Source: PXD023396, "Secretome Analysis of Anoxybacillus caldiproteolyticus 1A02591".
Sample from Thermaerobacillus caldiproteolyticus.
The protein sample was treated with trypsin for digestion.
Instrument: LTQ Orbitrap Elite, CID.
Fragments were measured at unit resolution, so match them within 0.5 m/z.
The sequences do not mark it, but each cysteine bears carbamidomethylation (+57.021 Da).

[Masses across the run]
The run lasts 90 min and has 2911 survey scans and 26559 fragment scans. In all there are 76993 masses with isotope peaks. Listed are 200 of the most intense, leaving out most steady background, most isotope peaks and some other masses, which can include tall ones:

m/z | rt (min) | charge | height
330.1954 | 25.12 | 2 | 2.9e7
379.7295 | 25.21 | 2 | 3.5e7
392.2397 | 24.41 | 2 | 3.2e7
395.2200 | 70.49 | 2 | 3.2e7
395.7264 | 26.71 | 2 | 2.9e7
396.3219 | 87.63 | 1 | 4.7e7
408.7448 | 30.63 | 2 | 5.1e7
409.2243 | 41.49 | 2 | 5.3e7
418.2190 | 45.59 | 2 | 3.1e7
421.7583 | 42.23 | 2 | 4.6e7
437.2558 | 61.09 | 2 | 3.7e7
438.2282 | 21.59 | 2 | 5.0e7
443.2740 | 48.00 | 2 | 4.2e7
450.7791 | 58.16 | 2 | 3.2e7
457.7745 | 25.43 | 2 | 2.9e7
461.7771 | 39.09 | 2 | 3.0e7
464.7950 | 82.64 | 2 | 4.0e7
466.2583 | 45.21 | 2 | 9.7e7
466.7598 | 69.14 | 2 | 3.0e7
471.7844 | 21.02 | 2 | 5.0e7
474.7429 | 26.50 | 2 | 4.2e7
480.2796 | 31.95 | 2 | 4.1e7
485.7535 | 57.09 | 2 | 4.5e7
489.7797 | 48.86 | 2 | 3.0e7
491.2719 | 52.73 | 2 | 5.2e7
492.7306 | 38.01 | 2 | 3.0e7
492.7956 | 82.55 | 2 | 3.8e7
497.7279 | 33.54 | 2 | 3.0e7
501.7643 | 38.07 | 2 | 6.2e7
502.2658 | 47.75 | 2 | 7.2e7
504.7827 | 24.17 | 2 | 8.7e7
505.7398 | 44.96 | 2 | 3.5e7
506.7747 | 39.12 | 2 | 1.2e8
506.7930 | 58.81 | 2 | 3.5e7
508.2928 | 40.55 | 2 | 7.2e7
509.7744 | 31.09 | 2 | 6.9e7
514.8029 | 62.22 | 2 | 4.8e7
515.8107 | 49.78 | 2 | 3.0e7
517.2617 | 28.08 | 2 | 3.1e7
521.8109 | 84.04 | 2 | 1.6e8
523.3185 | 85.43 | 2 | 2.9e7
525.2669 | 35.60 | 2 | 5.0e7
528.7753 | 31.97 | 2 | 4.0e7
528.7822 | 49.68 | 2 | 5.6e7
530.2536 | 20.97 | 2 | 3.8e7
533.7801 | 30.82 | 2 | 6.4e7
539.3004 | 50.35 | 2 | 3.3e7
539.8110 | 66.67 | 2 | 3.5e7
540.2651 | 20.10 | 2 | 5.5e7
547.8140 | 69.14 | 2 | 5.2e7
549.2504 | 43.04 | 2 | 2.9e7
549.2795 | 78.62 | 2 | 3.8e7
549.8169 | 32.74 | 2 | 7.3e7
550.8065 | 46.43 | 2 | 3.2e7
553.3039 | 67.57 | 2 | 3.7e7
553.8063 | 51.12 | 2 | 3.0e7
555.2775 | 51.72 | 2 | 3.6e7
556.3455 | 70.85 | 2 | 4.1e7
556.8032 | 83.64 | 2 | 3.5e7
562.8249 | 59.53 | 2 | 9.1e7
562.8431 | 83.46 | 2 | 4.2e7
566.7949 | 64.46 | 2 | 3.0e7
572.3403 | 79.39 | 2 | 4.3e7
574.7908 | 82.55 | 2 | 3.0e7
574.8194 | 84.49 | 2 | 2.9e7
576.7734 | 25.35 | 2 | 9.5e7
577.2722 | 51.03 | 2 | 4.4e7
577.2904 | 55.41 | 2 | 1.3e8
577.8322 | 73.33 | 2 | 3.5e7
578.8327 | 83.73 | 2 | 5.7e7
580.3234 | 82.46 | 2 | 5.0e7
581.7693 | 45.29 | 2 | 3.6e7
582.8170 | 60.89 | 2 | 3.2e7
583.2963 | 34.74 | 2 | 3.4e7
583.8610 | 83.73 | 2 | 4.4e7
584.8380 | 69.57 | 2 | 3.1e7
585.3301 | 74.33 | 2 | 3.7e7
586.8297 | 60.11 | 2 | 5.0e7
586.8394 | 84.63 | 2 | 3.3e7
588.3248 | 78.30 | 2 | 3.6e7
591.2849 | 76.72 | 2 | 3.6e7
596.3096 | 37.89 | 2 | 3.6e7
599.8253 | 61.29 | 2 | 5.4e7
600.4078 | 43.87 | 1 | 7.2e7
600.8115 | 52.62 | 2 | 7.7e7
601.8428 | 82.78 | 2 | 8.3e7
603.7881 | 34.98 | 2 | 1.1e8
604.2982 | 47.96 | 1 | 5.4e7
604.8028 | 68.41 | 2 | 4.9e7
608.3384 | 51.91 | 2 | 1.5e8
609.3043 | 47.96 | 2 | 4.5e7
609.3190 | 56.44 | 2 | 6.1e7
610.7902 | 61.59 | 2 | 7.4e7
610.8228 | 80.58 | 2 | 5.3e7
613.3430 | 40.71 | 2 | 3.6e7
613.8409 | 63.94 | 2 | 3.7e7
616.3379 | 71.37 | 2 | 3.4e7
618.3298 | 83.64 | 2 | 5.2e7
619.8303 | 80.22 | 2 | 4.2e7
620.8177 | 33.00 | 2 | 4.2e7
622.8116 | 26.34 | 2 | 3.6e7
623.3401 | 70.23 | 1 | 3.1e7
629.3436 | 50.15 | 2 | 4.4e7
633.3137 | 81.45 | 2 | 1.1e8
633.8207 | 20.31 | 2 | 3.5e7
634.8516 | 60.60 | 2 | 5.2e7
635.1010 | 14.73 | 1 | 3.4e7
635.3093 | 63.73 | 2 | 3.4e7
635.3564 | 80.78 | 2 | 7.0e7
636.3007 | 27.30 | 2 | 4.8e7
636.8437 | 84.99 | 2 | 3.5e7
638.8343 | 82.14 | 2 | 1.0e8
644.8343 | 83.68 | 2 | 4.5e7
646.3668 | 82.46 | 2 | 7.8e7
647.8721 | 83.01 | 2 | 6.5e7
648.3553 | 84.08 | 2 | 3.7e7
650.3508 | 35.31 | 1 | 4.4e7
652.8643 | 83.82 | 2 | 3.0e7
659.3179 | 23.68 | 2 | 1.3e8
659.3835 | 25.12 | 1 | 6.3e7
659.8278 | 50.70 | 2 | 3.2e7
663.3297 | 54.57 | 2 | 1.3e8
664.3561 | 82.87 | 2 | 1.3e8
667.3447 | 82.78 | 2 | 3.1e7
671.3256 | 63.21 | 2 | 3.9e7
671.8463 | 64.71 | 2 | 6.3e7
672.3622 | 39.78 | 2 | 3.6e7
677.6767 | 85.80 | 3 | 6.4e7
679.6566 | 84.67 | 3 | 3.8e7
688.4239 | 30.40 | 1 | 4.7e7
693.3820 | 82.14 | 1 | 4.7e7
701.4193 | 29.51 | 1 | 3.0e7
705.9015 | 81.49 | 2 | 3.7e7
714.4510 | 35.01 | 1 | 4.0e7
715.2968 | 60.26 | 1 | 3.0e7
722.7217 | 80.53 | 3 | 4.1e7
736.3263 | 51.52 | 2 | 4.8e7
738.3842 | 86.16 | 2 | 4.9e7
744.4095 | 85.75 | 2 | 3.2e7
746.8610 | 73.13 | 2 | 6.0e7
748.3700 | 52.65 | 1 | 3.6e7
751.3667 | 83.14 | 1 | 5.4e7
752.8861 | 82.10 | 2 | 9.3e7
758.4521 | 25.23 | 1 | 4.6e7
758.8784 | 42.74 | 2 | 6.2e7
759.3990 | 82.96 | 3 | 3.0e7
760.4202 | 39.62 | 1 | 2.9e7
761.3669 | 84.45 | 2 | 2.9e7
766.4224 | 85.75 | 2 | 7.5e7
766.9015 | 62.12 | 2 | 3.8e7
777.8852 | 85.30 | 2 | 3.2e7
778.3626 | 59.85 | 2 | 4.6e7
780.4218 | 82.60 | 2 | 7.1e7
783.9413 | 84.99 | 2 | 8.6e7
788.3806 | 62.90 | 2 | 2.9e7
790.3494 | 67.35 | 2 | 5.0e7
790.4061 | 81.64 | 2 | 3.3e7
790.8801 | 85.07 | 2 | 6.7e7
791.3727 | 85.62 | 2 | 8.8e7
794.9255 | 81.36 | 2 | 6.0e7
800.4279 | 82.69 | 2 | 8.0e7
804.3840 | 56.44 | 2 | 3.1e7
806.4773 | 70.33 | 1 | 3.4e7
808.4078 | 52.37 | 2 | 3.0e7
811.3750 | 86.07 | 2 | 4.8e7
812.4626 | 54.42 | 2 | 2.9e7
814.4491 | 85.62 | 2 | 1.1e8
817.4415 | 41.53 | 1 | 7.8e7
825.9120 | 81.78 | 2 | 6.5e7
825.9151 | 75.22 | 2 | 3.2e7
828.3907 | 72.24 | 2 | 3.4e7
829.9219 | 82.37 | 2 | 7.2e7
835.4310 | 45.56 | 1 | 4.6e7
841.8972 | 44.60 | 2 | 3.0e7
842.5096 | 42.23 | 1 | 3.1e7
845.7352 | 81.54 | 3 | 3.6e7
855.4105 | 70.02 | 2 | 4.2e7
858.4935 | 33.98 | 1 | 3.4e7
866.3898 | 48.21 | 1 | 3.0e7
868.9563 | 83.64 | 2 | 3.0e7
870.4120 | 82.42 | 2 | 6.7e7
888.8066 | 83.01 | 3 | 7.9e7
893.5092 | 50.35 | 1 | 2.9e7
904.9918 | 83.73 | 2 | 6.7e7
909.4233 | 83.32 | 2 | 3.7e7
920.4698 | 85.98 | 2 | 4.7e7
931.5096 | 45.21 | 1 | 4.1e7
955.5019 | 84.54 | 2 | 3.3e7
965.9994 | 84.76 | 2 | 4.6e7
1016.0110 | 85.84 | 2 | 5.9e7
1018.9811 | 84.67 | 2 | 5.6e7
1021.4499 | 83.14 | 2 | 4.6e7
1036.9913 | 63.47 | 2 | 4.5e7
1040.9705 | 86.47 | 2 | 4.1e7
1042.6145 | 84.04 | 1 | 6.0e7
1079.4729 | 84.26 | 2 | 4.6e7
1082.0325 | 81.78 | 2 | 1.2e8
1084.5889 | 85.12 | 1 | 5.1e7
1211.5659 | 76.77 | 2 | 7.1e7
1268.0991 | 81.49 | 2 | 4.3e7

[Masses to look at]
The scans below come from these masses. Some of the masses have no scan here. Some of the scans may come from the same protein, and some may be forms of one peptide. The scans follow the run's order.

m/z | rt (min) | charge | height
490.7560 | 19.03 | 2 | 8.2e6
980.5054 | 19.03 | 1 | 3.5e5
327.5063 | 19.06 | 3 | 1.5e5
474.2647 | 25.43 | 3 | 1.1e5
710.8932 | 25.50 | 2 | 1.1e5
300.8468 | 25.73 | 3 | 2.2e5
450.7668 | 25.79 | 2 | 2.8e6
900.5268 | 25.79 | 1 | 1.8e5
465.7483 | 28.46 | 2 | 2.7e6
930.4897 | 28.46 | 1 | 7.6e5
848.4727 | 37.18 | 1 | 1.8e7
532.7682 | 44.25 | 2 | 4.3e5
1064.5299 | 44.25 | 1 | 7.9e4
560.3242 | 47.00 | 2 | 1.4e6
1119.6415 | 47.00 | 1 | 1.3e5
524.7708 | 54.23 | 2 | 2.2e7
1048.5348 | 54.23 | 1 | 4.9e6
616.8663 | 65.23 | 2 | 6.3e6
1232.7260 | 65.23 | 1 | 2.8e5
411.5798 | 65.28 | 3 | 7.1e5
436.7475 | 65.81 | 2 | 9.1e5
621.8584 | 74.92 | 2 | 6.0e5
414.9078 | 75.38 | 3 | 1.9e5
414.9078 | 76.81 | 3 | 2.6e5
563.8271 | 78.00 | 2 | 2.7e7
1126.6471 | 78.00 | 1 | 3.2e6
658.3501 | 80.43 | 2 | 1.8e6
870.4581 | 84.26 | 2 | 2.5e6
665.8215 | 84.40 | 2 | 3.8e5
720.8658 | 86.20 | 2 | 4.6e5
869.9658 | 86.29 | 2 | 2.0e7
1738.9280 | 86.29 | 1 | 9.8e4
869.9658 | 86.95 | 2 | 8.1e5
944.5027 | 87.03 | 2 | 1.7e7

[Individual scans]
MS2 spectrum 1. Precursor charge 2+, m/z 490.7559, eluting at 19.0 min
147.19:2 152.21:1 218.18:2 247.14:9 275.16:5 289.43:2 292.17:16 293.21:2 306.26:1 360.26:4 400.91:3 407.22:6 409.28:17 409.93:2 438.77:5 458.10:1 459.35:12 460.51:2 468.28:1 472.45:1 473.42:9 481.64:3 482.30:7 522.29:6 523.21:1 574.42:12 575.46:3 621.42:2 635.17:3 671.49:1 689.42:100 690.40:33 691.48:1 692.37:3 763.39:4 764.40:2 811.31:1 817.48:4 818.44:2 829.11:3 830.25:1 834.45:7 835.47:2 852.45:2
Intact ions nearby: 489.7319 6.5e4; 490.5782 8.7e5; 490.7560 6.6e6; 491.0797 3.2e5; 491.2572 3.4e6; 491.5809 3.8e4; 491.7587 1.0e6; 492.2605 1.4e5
Peak assignments: 147.19: y1, 218.18: y2, 360.26: y4, 459.35: y5, 574.42: y6, 689.42: y7, 409.28: y8++, 292.17: b2, 407.22: b3, 522.29: b4, 692.37: b6, 763.39: b7, 834.45: b8, 275.16: b2-NH3, 460.51: y5 13C, 523.21: b4 13C, 575.46: y6 13C, 690.40: y7 13C, 764.40: b7 13C, 835.47: b8 13C
Proposed sequence: YKDDVAAAK (prob. 99%)

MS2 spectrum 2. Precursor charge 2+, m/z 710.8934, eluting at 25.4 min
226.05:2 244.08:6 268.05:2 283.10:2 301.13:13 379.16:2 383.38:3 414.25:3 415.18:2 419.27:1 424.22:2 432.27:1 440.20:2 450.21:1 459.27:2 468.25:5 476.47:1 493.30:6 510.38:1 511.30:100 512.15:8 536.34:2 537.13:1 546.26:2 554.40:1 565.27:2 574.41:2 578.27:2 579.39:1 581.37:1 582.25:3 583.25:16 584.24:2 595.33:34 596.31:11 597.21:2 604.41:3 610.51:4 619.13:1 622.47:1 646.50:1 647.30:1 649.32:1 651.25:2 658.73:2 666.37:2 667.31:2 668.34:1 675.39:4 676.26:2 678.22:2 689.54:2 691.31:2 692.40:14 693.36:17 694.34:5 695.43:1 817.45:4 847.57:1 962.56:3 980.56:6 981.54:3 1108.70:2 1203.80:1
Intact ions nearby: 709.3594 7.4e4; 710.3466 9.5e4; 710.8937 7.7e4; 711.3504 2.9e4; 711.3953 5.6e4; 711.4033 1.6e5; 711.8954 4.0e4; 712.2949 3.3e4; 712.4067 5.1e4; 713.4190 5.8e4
Peak assignments: 459.27: y5, 574.41: y6, 817.45: y8, 980.56: y9, 675.39: y12++, 604.41: b5, 666.37: y12-H2O++, 981.54: y9 13C
Proposed sequence: ALQKYKDDVAAAK (prob. 90%)

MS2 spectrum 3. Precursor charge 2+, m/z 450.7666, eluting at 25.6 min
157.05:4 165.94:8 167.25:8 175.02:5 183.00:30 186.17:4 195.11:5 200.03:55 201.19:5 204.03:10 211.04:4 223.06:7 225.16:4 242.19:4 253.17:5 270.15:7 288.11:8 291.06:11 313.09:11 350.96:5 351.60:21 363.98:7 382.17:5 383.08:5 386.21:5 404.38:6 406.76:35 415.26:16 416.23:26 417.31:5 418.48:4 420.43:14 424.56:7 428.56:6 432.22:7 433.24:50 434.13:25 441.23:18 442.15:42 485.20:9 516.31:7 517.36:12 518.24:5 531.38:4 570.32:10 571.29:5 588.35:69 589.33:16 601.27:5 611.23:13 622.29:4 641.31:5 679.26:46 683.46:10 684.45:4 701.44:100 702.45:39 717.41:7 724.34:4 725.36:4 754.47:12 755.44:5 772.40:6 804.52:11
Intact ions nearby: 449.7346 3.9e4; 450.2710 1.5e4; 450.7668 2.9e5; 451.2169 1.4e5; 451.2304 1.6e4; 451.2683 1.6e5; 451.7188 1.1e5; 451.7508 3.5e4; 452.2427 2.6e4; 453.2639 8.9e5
Peak assignments: 416.23: y3, 531.38: y4, 588.35: y5, 701.44: y6, 415.26: y7++, 200.03: b2, 313.09: b3, 485.20: b5, 641.31: b6, 754.47: b7, 242.19: y2-H2O, 570.32: y5-H2O, 683.46: y6-H2O, 183.00: b2-NH3, 442.15: parent-H2O++, 417.31: y3 13C, 589.33: y5 13C, 702.45: y6 13C, 755.44: b7 13C
Proposed sequence: AQLGDRLK (prob. 99%)

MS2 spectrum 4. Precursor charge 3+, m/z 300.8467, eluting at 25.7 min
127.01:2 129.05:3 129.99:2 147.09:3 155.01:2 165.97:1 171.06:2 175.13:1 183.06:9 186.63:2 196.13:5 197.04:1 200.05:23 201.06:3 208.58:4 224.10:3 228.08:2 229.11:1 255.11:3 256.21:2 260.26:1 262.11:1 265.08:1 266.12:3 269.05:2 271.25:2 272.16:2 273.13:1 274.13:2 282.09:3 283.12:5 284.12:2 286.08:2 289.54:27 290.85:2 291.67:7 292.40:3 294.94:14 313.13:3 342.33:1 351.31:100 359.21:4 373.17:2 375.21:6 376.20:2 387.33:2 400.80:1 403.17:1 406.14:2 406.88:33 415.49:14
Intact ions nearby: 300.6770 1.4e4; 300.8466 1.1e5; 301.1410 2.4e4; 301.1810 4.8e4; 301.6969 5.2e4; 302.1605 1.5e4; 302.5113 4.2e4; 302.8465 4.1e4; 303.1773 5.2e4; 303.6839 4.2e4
The same neutral mass as scan 3, in a different charge state and at about the same time. The peaks in common include that scan's b2, b3 and y7++.
Peak assignments: 147.09: y1, 351.31: y6++, 415.49: y7++, 200.05: b2, 313.13: b3, 183.06: b2-NH3
Proposed sequence: AQLGDRLK (prob. 99%)

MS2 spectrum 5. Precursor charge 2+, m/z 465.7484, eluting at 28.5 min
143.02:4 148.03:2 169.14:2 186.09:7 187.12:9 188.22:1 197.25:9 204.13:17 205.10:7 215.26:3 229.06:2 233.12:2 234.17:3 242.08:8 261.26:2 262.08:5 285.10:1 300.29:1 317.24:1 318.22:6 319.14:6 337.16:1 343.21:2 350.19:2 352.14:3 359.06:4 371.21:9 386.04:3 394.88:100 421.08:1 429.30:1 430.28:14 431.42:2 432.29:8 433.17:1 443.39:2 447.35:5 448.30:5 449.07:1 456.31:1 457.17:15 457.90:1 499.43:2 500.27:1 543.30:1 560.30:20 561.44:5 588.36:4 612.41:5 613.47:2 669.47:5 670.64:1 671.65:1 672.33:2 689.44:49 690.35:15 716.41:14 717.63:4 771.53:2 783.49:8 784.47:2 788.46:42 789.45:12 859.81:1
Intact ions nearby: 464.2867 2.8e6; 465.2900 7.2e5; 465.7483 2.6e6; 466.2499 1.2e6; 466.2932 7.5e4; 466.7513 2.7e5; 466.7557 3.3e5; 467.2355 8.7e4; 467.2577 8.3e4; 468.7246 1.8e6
Peak assignments: 148.03: y1, 262.08: y2, 319.14: y3, 432.29: y4, 560.30: y5, 689.44: y6, 788.46: y7, 394.88: y7++, 430.28: y8++, 143.02: b2, 242.08: b3, 371.21: b4, 499.43: b5, 612.41: b6, 669.47: b7, 783.49: b8, 672.33: y6-NH3, 343.21: a4, 433.17: y4 13C, 561.44: y5 13C, 613.47: b6 13C, 670.64: b7 13C, 690.35: y6 13C, 784.47: b8 13C, 789.45: y7 13C
Proposed sequence: AAVEKLGNE (prob. 99%)

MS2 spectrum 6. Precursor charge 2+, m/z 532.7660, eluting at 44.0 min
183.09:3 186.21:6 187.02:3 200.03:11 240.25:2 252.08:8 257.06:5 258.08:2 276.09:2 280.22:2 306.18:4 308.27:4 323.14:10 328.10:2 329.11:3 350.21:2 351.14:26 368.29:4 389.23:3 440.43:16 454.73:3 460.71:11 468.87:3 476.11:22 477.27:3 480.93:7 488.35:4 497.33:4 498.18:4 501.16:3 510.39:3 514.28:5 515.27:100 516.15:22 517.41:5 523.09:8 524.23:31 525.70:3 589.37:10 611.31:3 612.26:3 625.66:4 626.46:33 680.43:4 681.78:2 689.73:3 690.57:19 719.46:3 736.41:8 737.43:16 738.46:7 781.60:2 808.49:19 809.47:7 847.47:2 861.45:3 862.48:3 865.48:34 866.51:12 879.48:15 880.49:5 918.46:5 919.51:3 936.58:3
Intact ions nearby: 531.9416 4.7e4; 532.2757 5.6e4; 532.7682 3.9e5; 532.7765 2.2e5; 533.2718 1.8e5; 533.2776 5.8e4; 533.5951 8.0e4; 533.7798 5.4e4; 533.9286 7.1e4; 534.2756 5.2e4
Peak assignments: 276.09: y2, 389.23: y3, 736.41: y6, 865.48: y7, 200.03: b2, 329.11: b3, 918.46: b8, 719.46: y6-NH3, 847.47: y7-H2O, 183.09: b2-NH3, 476.11: b4 or y4, 589.37: y5 or b5, 524.23: parent-H2O++, 866.51: y7 13C, 919.51: b8 13C
Proposed sequence: AQEM(+15.99)ISLEK (prob. 99%)

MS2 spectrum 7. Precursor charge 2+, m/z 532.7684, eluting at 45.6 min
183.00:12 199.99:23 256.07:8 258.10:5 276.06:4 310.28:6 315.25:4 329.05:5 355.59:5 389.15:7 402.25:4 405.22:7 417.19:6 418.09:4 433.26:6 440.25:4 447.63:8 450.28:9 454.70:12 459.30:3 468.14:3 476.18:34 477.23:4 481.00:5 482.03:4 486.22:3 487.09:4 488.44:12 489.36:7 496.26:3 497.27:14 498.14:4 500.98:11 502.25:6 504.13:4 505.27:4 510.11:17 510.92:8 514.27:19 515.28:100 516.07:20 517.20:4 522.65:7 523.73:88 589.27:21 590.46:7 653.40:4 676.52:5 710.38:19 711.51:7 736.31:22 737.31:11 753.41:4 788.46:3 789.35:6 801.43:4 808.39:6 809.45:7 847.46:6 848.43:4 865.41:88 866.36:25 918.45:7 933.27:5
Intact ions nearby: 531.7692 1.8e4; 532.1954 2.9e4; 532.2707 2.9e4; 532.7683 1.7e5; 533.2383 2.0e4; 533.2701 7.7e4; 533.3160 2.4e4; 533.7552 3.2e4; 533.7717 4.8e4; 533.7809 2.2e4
Same precursor as scan 6, but 2 min later. Recurring here: that scan's b2, b3, b8, y2, y3, y6 and y7.
Peak assignments: 276.06: y2, 389.15: y3, 476.18: y4, 589.27: y5, 736.31: y6, 865.41: y7, 497.27: y8++, 199.99: b2, 329.05: b3, 789.35: b7, 918.45: b8, 258.10: y2-H2O, 183.00: b2-NH3, 523.73: parent-H2O++, 477.23: y4 13C, 590.46: y5 13C, 737.31: y6 13C, 866.36: y7 13C
Proposed sequence: AQEM(+15.99)ISLEK (prob. 99%)

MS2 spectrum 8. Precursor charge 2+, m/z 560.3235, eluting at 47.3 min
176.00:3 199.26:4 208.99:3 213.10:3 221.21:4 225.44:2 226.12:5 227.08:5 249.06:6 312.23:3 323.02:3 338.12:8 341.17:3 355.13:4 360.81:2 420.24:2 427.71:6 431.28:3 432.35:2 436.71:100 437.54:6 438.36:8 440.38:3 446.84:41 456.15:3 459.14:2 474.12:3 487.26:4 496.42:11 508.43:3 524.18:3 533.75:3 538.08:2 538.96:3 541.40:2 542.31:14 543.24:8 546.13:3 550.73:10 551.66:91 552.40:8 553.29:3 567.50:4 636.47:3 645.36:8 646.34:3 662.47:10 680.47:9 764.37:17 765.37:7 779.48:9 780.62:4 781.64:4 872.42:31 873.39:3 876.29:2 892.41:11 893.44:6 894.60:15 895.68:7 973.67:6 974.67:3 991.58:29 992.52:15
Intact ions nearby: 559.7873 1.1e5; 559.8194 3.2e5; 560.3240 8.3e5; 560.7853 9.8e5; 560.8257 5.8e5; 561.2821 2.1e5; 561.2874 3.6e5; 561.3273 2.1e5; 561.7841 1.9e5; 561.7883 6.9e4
Peak assignments: 420.24: y4, 567.50: y5, 680.47: y6, 779.48: y7, 894.60: y8, 991.58: y9, 496.42: y9++, 226.12: b2, 341.17: b3, 440.38: b4, 872.42: b8, 436.71: b8++, 662.47: y6-H2O, 551.66: parent-H2O++, 780.62: y7 13C, 873.39: b8 13C, 895.68: y8 13C, 992.52: y9 13C
Proposed sequence: KPDVIFATTK (prob. 99%)

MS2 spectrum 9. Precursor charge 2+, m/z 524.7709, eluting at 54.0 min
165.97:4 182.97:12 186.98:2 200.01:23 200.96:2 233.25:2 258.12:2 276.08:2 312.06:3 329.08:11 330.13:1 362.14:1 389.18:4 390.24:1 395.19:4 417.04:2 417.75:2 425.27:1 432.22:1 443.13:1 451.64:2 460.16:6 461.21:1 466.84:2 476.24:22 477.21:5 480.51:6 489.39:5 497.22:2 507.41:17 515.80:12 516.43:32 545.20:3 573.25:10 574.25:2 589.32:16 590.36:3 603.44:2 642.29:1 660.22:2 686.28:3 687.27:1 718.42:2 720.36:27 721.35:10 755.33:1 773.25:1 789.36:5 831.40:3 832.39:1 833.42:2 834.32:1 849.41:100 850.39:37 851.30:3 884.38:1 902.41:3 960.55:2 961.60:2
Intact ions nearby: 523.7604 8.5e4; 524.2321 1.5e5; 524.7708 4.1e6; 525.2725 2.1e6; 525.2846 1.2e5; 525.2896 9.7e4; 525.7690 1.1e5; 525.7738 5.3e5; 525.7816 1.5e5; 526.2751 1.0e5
Relative to scan 6, this peptide measures about 15.99 Da lighter. Recurring here: scan 6's b2, b3, y2 and y3. Shifted by that mass: scan 6's b8 to 902.41, y6 to 720.36, y7 to 849.41.
Peak assignments: 276.08: y2, 389.18: y3, 476.24: y4, 589.32: y5, 720.36: y6, 849.41: y7, 489.39: y8++, 200.01: b2, 329.08: b3, 460.16: b4, 573.25: b5, 902.41: b8, 258.12: y2-H2O, 831.40: y7-H2O, 960.55: y8-NH3, 182.97: b2-NH3, 312.06: b3-NH3, 545.20: a5, 515.80: parent-H2O++, 390.24: y3 13C, 461.21: b4 13C, 477.21: y4 13C, 574.25: b5 13C, 590.36: y5 13C, 721.35: y6 13C, 850.39: y7 13C
Proposed sequence: AQEMISLEK (prob. 99%)

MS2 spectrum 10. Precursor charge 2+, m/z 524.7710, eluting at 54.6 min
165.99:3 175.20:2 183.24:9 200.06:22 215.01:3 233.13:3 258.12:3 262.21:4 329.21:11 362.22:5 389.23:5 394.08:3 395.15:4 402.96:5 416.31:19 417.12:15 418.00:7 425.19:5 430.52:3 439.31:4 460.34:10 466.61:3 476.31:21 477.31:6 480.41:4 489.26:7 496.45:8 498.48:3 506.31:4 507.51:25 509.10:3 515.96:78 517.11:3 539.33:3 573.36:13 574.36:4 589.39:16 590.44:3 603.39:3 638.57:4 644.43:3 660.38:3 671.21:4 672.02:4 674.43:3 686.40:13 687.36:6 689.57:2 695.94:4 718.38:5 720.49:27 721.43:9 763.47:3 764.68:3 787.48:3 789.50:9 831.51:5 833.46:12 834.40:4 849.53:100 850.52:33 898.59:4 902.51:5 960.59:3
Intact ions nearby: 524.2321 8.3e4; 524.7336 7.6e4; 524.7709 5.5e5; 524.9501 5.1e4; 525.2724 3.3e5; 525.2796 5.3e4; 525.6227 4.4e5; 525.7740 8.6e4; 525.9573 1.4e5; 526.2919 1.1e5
Same precursor as scan 9. Shared peaks include scan 9's b5, b8, y3, y4, y5, y6, y7 and y8++.
Peak assignments: 389.23: y3, 476.31: y4, 589.39: y5, 720.49: y6, 849.53: y7, 489.26: y8++, 200.06: b2, 329.21: b3, 460.34: b4, 573.36: b5, 660.38: b6, 902.51: b8, 831.51: y7-H2O, 416.31: y7-H2O++, 960.59: y8-NH3, 183.24: b2-NH3, 515.96: parent-H2O++, 477.31: y4 13C, 574.36: b5 13C, 590.44: y5 13C, 721.43: y6 13C, 850.52: y7 13C
Proposed sequence: AQEMISLEK (prob. 99%)

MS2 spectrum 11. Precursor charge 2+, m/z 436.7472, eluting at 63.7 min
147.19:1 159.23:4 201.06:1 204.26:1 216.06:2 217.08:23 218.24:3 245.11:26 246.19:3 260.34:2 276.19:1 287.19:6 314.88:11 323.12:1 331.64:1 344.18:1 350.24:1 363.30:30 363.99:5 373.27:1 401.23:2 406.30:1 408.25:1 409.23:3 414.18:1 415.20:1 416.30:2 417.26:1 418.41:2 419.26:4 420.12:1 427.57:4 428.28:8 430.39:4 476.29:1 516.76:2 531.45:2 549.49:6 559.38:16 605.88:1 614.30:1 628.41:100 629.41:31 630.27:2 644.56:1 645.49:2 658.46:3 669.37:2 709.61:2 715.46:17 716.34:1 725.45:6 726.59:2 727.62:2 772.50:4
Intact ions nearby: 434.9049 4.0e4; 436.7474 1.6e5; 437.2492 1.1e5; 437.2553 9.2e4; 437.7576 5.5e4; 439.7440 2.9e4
Peak assignments: 416.30: y4, 628.41: y6, 314.88: y6++, 725.45: y7, 363.30: y7++, 245.11: b2, 217.08: a2, 629.41: y6 13C, 726.59: y7 13C
Proposed sequence: FPPDVIGK (prob. 99%)

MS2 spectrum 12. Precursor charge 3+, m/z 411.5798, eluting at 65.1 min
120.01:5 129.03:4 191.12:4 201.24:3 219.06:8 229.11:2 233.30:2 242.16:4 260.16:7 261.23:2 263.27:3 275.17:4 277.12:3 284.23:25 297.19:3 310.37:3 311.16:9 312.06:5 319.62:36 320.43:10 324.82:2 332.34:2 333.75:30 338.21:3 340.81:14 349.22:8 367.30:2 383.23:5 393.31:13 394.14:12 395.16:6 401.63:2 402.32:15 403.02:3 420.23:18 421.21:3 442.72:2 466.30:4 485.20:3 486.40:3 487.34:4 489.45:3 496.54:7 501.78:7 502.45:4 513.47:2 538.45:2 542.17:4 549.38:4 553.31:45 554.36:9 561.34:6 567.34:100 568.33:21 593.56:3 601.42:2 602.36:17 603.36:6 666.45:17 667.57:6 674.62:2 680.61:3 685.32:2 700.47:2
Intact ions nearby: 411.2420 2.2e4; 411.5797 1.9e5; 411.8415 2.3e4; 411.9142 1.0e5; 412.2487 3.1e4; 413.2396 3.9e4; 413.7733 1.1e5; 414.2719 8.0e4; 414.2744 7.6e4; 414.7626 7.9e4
Against scan 8, the neutral mass is about 113.09 Da heavier. Recurring here: that scan's y4 and y5. Shifted by that mass: that scan's b4 to 553.31 (b5 here).
Peak assignments: 349.22: y3, 420.23: y4, 567.34: y5, 284.23: y5++, 340.81: y6++, 242.16: b2, 553.31: b5, 666.45: b6, 333.75: b6++, 442.72: b8++, 402.32: y4-H2O, 311.16: a3, 120.01: immonium F, 421.21: y4 13C, 554.36: b5 13C, 568.33: y5 13C, 667.57: b6 13C
Proposed sequence: LKPDVIFATTK (prob. 99%)

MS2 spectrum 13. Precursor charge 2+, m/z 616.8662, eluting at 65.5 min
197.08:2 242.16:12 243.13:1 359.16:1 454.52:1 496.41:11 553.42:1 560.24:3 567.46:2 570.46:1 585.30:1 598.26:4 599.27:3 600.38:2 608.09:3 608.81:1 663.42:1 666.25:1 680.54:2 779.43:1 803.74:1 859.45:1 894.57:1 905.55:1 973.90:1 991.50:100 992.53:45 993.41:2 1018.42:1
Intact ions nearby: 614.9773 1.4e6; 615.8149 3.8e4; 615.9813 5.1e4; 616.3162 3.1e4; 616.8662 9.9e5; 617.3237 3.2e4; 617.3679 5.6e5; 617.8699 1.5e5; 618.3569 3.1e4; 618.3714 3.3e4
Peak assignments: 991.50: y9, 496.41: y9++, 560.24: y10++, 242.16: b2, 608.09: parent-H2O++, 992.53: y9 13C
Proposed sequence: LKPDVIFATTK (prob. 99%)

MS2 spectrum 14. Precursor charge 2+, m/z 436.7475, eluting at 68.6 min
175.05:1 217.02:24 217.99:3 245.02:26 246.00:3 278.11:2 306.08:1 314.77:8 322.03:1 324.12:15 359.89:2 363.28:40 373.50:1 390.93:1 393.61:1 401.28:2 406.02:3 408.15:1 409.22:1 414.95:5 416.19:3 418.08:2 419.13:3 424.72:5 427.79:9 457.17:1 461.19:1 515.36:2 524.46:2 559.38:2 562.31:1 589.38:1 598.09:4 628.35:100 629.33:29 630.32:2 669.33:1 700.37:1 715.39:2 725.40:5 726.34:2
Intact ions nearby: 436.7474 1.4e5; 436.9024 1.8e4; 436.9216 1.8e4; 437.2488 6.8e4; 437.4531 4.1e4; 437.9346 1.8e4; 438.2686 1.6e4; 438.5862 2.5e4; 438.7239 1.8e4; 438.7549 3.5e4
Same precursor as scan 11, but 5 min later. Recurring here: that scan's b2, y6, y6++, y7 and y7++.
Peak assignments: 628.35: y6, 314.77: y6++, 725.40: y7, 363.28: y7++, 245.02: b2, 726.34: b7, 324.12: b3-H2O, 217.02: a2, 427.79: parent-H2O++, 629.33: y6 13C
Proposed sequence: FPPDVIGK (prob. 99%)

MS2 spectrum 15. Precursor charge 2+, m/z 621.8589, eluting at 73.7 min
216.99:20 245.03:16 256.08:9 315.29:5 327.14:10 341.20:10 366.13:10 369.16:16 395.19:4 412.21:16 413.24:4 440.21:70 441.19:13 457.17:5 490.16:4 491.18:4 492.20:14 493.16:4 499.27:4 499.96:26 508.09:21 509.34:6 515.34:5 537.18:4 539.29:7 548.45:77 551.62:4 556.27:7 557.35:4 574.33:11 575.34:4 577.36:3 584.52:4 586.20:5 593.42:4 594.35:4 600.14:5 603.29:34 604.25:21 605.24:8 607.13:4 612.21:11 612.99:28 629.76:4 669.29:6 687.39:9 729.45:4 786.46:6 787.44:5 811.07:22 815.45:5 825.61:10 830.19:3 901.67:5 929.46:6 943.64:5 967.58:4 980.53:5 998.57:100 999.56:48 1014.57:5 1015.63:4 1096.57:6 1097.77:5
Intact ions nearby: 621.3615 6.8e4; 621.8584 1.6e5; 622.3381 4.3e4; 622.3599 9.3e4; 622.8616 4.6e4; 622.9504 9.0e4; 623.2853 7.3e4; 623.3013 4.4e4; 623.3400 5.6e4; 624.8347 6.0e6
Relative to scan 14, this peptide measures about 370.22 Da heavier. Shared peaks include scan 14's b2. Moved by the same mass, divided by the ion's charge: that scan's b7 to 1096.57 (b10 here), y6 to 998.57 (y9 here), y6++ to 499.96 (y9++ here), y7++ to 548.45 (y10++ here).
Peak assignments: 574.33: y5, 687.39: y6, 786.46: y7, 901.67: y8, 998.57: y9, 499.96: y9++, 548.45: y10++, 245.03: b2, 457.17: b4, 669.29: b6, 967.58: b9, 1096.57: b10, 499.27: y4-H2O, 980.53: y9-H2O, 216.99: a2, 612.99: parent-H2O++, 575.34: y5 13C, 999.56: y9 13C
Proposed sequence: FPPDVIGKLEK (prob. 99%)

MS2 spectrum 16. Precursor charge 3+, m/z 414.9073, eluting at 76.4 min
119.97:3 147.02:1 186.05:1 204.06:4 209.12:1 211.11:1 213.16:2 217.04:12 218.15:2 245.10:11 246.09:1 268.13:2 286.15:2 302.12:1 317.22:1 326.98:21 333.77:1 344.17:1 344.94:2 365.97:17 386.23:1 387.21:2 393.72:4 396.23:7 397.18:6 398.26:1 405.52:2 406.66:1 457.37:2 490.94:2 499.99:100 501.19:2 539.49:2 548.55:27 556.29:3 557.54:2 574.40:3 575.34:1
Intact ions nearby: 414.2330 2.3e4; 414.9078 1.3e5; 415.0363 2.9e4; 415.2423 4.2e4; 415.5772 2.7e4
Same neutral mass as scan 15, at another charge, but 3 min later. The peaks in common include scan 15's b2, y5, y9++ and y10++.
Peak assignments: 574.40: y5, 393.72: y7++, 499.99: y9++, 548.55: y10++, 365.97: y10+++, 245.10: b2, 556.29: b5, 217.04: a2, 575.34: y5 13C
Proposed sequence: FPPDVIGKLEK (prob. 98%)

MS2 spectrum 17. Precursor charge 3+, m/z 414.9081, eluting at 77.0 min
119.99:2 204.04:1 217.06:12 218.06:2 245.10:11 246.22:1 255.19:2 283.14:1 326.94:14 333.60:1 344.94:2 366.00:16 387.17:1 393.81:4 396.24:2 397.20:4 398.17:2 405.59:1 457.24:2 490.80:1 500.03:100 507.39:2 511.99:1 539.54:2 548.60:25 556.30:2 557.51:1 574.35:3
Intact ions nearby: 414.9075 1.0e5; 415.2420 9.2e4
Same neutral mass as scan 15, in a different charge state, but 3 min later. The peaks in common include that scan's b2, b4, y5, y9++ and y10++.
Peak assignments: 574.35: y5, 393.81: y7++, 500.03: y9++, 548.60: y10++, 366.00: y10+++, 245.10: b2, 457.24: b4, 556.30: b5, 217.06: a2
Proposed sequence: FPPDVIGKLEK (prob. 99%)

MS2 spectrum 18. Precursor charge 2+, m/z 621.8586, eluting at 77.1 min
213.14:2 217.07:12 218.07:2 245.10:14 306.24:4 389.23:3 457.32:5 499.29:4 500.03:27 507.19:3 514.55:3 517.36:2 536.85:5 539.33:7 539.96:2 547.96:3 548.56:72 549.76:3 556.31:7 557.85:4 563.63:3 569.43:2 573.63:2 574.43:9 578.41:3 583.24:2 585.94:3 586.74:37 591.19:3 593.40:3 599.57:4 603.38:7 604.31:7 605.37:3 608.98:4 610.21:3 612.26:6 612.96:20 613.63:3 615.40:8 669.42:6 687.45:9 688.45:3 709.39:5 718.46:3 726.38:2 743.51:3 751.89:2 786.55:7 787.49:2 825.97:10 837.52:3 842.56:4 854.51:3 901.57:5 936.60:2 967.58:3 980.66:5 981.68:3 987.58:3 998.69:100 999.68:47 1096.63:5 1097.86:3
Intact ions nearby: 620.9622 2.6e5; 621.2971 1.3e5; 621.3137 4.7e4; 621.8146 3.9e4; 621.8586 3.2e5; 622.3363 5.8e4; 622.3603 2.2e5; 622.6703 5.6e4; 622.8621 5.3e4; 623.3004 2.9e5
The same neutral mass as scan 17, at another charge and at about the same time. Recurring here: that scan's b2, b4, b5, y5, y9++ and y10++.
Peak assignments: 389.23: y3, 517.36: y4, 574.43: y5, 687.45: y6, 786.55: y7, 901.57: y8, 998.69: y9, 500.03: y9++, 548.56: y10++, 245.10: b2, 457.32: b4, 556.31: b5, 726.38: b7, 854.51: b8, 967.58: b9, 1096.63: b10, 980.66: y9-H2O, 837.52: b8-NH3, 217.07: a2, 612.96: parent-H2O++, 688.45: y6 13C, 787.49: y7 13C, 999.68: y9 13C
Proposed sequence: FPPDVIGKLEK (prob. 99%)

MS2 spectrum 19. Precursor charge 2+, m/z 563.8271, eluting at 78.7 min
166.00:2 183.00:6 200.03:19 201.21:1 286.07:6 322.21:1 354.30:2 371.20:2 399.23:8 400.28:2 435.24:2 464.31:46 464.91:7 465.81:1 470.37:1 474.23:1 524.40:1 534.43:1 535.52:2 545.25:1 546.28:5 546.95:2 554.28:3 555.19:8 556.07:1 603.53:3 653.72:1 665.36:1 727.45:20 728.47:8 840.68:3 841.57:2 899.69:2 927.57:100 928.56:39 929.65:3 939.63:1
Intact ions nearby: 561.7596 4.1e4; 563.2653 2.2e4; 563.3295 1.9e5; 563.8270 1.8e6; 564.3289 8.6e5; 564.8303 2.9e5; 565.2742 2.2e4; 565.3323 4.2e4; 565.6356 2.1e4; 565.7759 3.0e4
Peak assignments: 603.53: y5, 927.57: y8, 464.31: y8++, 200.03: b2, 183.00: b2-NH3, 928.56: y8 13C
Proposed sequence: AQPNIETILK (prob. 90%)

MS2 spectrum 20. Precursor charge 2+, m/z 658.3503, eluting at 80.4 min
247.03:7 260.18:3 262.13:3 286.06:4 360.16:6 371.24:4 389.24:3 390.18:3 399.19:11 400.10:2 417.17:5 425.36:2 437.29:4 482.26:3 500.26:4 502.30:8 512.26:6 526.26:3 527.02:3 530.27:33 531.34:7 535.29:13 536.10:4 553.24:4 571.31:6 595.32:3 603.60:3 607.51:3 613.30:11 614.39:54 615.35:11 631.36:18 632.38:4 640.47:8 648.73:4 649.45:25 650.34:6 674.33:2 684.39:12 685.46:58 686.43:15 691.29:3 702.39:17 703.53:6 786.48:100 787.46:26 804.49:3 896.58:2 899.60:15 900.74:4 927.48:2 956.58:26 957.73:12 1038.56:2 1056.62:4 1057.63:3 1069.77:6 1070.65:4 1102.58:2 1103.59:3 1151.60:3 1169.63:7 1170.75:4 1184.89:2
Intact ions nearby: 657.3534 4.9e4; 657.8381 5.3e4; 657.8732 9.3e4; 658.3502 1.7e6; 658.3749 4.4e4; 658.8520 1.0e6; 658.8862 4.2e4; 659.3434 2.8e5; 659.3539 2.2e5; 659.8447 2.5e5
Peak assignments: 260.18: y2, 614.39: y5, 685.46: y6, 786.48: y7, 899.60: y8, 956.58: y9, 1069.77: y10, 535.29: y10++, 247.03: b2, 360.16: b3, 417.17: b4, 530.27: b5, 631.36: b6, 702.39: b7, 927.48: b9, 1056.62: b10, 1169.63: b11, 371.24: y3-H2O, 500.26: y4-NH3, 399.19: b4-H2O, 512.26: b5-H2O, 613.30: b6-H2O, 684.39: b7-H2O, 1038.56: b10-H2O, 1151.60: b11-H2O, 502.30: a5, 649.45: parent-H2O++, 400.10: b4-H2O 13C, 531.34: b5 13C, 615.35: y5 13C, 632.38: b6 13C, 686.43: y6 13C, 703.53: b7 13C, 787.46: y7 13C, 900.74: y8 13C, 957.73: y9 13C, 1057.63: b10 13C, 1070.65: y10 13C, 1170.75: b11 13C
Proposed sequence: MDLGLTAPQEIK (prob. 99%)

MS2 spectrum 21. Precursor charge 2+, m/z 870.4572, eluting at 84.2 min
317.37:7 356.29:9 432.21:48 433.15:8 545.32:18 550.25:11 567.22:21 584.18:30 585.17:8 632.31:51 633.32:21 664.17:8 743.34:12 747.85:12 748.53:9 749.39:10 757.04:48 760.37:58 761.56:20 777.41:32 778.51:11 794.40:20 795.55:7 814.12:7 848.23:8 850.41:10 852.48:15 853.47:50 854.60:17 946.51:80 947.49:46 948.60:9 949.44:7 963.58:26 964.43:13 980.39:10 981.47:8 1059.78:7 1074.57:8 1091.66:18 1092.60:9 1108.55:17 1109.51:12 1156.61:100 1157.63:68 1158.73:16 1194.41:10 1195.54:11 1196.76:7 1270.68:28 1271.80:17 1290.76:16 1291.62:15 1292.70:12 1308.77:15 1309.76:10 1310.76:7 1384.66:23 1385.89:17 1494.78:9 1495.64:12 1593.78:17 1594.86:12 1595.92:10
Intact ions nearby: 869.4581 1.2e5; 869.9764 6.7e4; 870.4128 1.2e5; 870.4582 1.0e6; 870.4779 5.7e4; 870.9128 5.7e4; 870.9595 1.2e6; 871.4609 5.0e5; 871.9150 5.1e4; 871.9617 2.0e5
Peak assignments: 317.37: y3, 432.21: y4, 545.32: y5, 632.31: y6, 760.37: y7, 946.51: y8, 1156.61: y10, 1270.68: y11, 1384.66: y12, 757.04: y13++, 356.29: b3, 584.18: b5, 794.40: b7, 980.39: b8, 1108.55: b9, 1195.54: b10, 1308.77: b11, 1593.78: b14, 743.34: y7-NH3, 567.22: b5-NH3, 664.17: b6-NH3, 777.41: b7-NH3, 1494.78: b13 or y13-H2O, 433.15: y4 13C, 585.17: b5 13C, 633.32: y6 13C, 761.56: y7 13C, 778.51: b7-NH3 13C, 795.55: b7 13C, 947.49: y8 13C, 1109.51: b9 13C, 1157.63: y10 13C, 1271.80: y11 13C, 1309.76: b11 13C, 1594.86: b14 13C
Proposed sequence: NLQNNPIWQSIN(+0.98)AVK (prob. 95%)

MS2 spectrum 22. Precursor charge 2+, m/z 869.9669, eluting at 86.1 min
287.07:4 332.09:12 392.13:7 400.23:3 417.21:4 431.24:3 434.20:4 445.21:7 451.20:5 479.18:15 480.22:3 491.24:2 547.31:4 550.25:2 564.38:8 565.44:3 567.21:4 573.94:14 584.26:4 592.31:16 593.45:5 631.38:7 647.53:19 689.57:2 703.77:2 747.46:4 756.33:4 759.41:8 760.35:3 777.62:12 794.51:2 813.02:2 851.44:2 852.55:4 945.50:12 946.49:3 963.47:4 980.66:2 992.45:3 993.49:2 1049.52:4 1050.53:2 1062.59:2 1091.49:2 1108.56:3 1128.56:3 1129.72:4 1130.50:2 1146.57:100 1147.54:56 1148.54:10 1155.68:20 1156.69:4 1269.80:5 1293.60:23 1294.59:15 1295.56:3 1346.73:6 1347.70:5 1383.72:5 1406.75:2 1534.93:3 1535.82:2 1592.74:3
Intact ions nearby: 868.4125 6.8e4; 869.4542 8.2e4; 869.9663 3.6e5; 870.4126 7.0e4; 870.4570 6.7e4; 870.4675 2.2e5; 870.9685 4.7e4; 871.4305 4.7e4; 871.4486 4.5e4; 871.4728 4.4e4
Relative to scan 21, the neutral mass is about 0.98 Da lighter. Shared peaks include that scan's b5, b7 and b9.
Peak assignments: 431.24: y4, 631.38: y6, 759.41: y7, 945.50: y8, 1155.68: y10, 1269.80: y11, 1383.72: y12, 756.33: y13++, 813.02: y14++, 584.26: b5, 794.51: b7, 1108.56: b9, 1592.74: b14, 567.21: b5-NH3, 963.47: b8-NH3, 1091.49: b9-NH3, 760.35: y7 13C, 946.49: y8 13C, 1156.69: y10 13C
Proposed sequence: NLQNNPIWQSINAVK (prob. 99%)

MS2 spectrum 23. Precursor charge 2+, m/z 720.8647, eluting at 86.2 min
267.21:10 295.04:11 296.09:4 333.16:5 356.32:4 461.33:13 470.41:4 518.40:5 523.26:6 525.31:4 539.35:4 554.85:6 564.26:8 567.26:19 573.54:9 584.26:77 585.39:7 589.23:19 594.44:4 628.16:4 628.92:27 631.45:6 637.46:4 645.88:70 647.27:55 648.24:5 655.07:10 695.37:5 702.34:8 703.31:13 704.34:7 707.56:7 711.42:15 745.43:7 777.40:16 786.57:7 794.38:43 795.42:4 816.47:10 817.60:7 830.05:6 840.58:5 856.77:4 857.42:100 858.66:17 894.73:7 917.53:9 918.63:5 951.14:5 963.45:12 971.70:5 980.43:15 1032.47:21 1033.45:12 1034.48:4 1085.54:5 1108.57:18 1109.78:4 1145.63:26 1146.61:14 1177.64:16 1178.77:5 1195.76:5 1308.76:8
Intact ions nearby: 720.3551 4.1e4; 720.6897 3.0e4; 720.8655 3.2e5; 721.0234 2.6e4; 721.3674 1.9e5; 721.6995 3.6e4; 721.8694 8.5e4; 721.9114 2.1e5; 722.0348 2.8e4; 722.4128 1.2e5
Relative to scan 22, the neutral mass is about 298.20 Da lighter. Shared peaks include that scan's b5, b7 and b9. Moved by the same mass: that scan's y6 to 333.16 (y3 here), y7 to 461.33 (y4 here), y8 to 647.27 (y5 here), y10 to 857.42 (y7 here), y12 to 1085.54 (y9 here).
Peak assignments: 333.16: y3, 461.33: y4, 647.27: y5, 857.42: y7, 1085.54: y9, 356.32: b3, 584.26: b5, 794.38: b7, 980.43: b8, 1108.57: b9, 567.26: b5-NH3, 777.40: b7-NH3, 963.45: b8-NH3, 1177.64: b10-H2O, 585.39: b5 13C, 648.24: y5 13C, 795.42: b7 13C, 1178.77: b10-H2O 13C
Proposed sequence: NLQNNPIWQSIN (prob. 99%)

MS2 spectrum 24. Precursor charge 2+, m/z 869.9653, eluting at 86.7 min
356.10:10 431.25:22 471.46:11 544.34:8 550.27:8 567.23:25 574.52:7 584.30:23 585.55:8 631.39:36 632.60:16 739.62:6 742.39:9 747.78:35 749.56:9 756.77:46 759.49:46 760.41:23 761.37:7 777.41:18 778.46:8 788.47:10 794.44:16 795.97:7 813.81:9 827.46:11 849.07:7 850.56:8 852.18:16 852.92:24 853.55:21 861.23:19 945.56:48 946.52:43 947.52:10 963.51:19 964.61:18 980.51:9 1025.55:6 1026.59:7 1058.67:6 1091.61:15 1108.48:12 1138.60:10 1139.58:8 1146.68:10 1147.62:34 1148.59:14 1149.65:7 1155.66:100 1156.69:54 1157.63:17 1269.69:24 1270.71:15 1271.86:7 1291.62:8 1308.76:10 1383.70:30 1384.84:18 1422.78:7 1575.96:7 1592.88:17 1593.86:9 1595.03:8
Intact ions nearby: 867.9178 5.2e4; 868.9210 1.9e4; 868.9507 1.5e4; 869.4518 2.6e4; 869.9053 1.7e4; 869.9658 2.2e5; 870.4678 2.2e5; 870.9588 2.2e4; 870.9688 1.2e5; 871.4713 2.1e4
Same precursor as scan 22. Shared peaks include scan 22's y4, y6, y7, y8, y10, y11, y12 and y13++.
Peak assignments: 431.25: y4, 544.34: y5, 631.39: y6, 759.49: y7, 945.56: y8, 1058.67: y9, 1155.66: y10, 1269.69: y11, 1383.70: y12, 756.77: y13++, 356.10: b3, 584.30: b5, 794.44: b7, 980.51: b8, 1108.48: b9, 1308.76: b11, 1422.78: b12, 1592.88: b14, 742.39: y7-NH3, 1138.60: y10-NH3, 567.23: b5-NH3, 777.41: b7-NH3, 963.51: b8-NH3, 1091.61: b9-NH3, 1291.62: b11-NH3, 1575.96: b14-NH3, 861.23: parent-H2O++, 760.41: y7 13C, 778.46: b7-NH3 13C, 1139.58: y10-NH3 13C, 1156.69: y10 13C, 1270.71: y11 13C, 1384.84: y12 13C, 1593.86: b14 13C
Proposed sequence: NLQNNPIWQSINAVK (prob. 99%)

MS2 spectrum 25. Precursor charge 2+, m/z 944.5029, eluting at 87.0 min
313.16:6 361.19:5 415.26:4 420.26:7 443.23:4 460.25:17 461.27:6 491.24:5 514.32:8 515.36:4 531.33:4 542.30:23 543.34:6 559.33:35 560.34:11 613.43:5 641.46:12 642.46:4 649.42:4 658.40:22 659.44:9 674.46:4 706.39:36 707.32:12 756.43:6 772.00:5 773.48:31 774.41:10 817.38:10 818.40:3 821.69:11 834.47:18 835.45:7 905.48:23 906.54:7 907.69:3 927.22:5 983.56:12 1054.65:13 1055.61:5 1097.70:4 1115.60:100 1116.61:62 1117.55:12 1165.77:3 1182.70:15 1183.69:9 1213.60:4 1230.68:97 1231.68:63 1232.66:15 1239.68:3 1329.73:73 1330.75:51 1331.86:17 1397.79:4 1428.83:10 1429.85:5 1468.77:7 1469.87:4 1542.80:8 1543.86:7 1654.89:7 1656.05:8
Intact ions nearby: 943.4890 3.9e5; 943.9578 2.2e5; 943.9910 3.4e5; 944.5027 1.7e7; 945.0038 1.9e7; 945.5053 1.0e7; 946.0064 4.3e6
Peak assignments: 420.26: y3, 491.24: y4, 649.42: y6, 706.39: y7, 834.47: y8, 905.48: y9, 1115.60: y11, 1230.68: y12, 1329.73: y13, 1428.83: y14, 1542.80: y15, 772.00: y15++, 821.69: y16++, 460.25: b4, 559.33: b5, 658.40: b6, 773.48: b7, 983.56: b9, 1054.65: b10, 1182.70: b11, 1239.68: b12, 1397.79: b14, 1468.77: b15, 1654.89: b16, 817.38: y8-NH3, 1097.70: y11-H2O, 1213.60: y12-NH3, 443.23: b4-NH3, 542.30: b5-NH3, 641.46: b6-NH3, 756.43: b7-NH3, 1165.77: b11-NH3, 531.33: a5, 461.27: b4 13C, 543.34: b5-NH3 13C, 560.34: b5 13C, 642.46: b6-NH3 13C, 659.44: b6 13C, 707.32: y7 13C, 774.41: b7 13C, 818.40: y8-NH3 13C, 835.45: y8 13C, 906.54: y9 13C, 1055.61: b10 13C, 1116.61: y11 13C, 1183.69: b11 13C, 1231.68: y12 13C, 1330.75: y13 13C, 1429.85: y14 13C, 1469.87: b15 13C, 1543.86: y15 13C, 1656.05: b16 13C
Proposed sequence: VFVNVVDPLAQGGTAWSK (prob. 99%)

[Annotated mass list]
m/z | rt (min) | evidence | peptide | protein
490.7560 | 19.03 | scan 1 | YKDDVAAAK | Iron complex transport system substrate-binding protein (A0A7V9Z5X2)
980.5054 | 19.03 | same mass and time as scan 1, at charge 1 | YKDDVAAAK | Iron complex transport system substrate-binding protein (A0A7V9Z5X2)
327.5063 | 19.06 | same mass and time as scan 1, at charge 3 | YKDDVAAAK | Iron complex transport system substrate-binding protein (A0A7V9Z5X2)
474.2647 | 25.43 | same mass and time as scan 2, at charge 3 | ALQKYKDDVAAAK | Iron complex transport system substrate-binding protein (A0A7V9Z5X2)
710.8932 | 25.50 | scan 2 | ALQKYKDDVAAAK | Iron complex transport system substrate-binding protein (A0A7V9Z5X2)
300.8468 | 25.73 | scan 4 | AQLGDRLK | Iron complex transport system substrate-binding protein (A0A7V9Z5X2)
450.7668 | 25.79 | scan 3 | AQLGDRLK | Iron complex transport system substrate-binding protein (A0A7V9Z5X2)
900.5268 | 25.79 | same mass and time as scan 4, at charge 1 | AQLGDRLK | Iron complex transport system substrate-binding protein (A0A7V9Z5X2)
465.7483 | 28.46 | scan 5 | AAVEKLGNE | Iron complex transport system substrate-binding protein (A0A7V9Z5X2)
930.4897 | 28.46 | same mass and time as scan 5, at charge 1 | AAVEKLGNE | Iron complex transport system substrate-binding protein (A0A7V9Z5X2)
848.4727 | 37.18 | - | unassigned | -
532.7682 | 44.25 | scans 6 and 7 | AQEM(+15.99)ISLEK | Iron complex transport system substrate-binding protein (A0A7V9Z5X2)
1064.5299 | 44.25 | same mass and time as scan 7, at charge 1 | AQEM(+15.99)ISLEK | Iron complex transport system substrate-binding protein (A0A7V9Z5X2)
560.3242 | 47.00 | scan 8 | KPDVIFATTK | Iron complex transport system substrate-binding protein (A0A7V9Z5X2)
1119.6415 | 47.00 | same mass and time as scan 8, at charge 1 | KPDVIFATTK | Iron complex transport system substrate-binding protein (A0A7V9Z5X2)
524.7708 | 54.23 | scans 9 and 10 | AQEMISLEK | Iron complex transport system substrate-binding protein (A0A7V9Z5X2)
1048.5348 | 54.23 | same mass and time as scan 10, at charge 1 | AQEMISLEK | Iron complex transport system substrate-binding protein (A0A7V9Z5X2)
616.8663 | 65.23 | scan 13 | LKPDVIFATTK | Iron complex transport system substrate-binding protein (A0A7V9Z5X2)
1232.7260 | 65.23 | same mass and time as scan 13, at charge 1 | LKPDVIFATTK | Iron complex transport system substrate-binding protein (A0A7V9Z5X2)
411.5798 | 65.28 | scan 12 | LKPDVIFATTK | Iron complex transport system substrate-binding protein (A0A7V9Z5X2)
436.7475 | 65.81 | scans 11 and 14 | FPPDVIGK | Iron complex transport system substrate-binding protein (A0A7V9Z5X2)
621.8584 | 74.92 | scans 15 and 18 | FPPDVIGKLEK | Iron complex transport system substrate-binding protein (A0A7V9Z5X2)
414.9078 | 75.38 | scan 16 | FPPDVIGKLEK | Iron complex transport system substrate-binding protein (A0A7V9Z5X2)
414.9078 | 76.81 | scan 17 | FPPDVIGKLEK | Iron complex transport system substrate-binding protein (A0A7V9Z5X2)
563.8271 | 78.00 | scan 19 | AQPNIETILK | Iron complex transport system substrate-binding protein (A0A7V9Z5X2)
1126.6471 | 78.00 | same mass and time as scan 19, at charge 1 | AQPNIETILK | Iron complex transport system substrate-binding protein (A0A7V9Z5X2)
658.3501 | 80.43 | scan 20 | MDLGLTAPQEIK | Iron complex transport system substrate-binding protein (A0A7V9Z5X2)
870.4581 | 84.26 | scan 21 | NLQNNPIWQSIN(+0.98)AVK | Iron complex transport system substrate-binding protein (A0A7V9Z5X2)
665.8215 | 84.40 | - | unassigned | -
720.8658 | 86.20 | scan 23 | NLQNNPIWQSIN | Iron complex transport system substrate-binding protein (A0A7V9Z5X2)
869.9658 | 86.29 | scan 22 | NLQNNPIWQSINAVK | Iron complex transport system substrate-binding protein (A0A7V9Z5X2)
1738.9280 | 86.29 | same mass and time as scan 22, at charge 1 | NLQNNPIWQSINAVK | Iron complex transport system substrate-binding protein (A0A7V9Z5X2)
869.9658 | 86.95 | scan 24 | NLQNNPIWQSINAVK | Iron complex transport system substrate-binding protein (A0A7V9Z5X2)
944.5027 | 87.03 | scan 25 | VFVNVVDPLAQGGTAWSK | Iron complex transport system substrate-binding protein (A0A7V9Z5X2)

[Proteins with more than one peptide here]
- Scans 1, 2, 3, 4, 5, 6, 7, 8, 9, 10, 11, 12, 13, 14, 15, 16, 17, 18, 19, 20, 21, 22, 23, 24 and 25: 14 peptides of Iron complex transport system substrate-binding protein (HNR31_001418, A0A7V9Z5X2, Thermaerobacillus caldiproteolyticus). These scans cover residues 119-150, 184-204, 233-244, 248-256, 283-297, 301-318 and 324-332 of its 332 residues.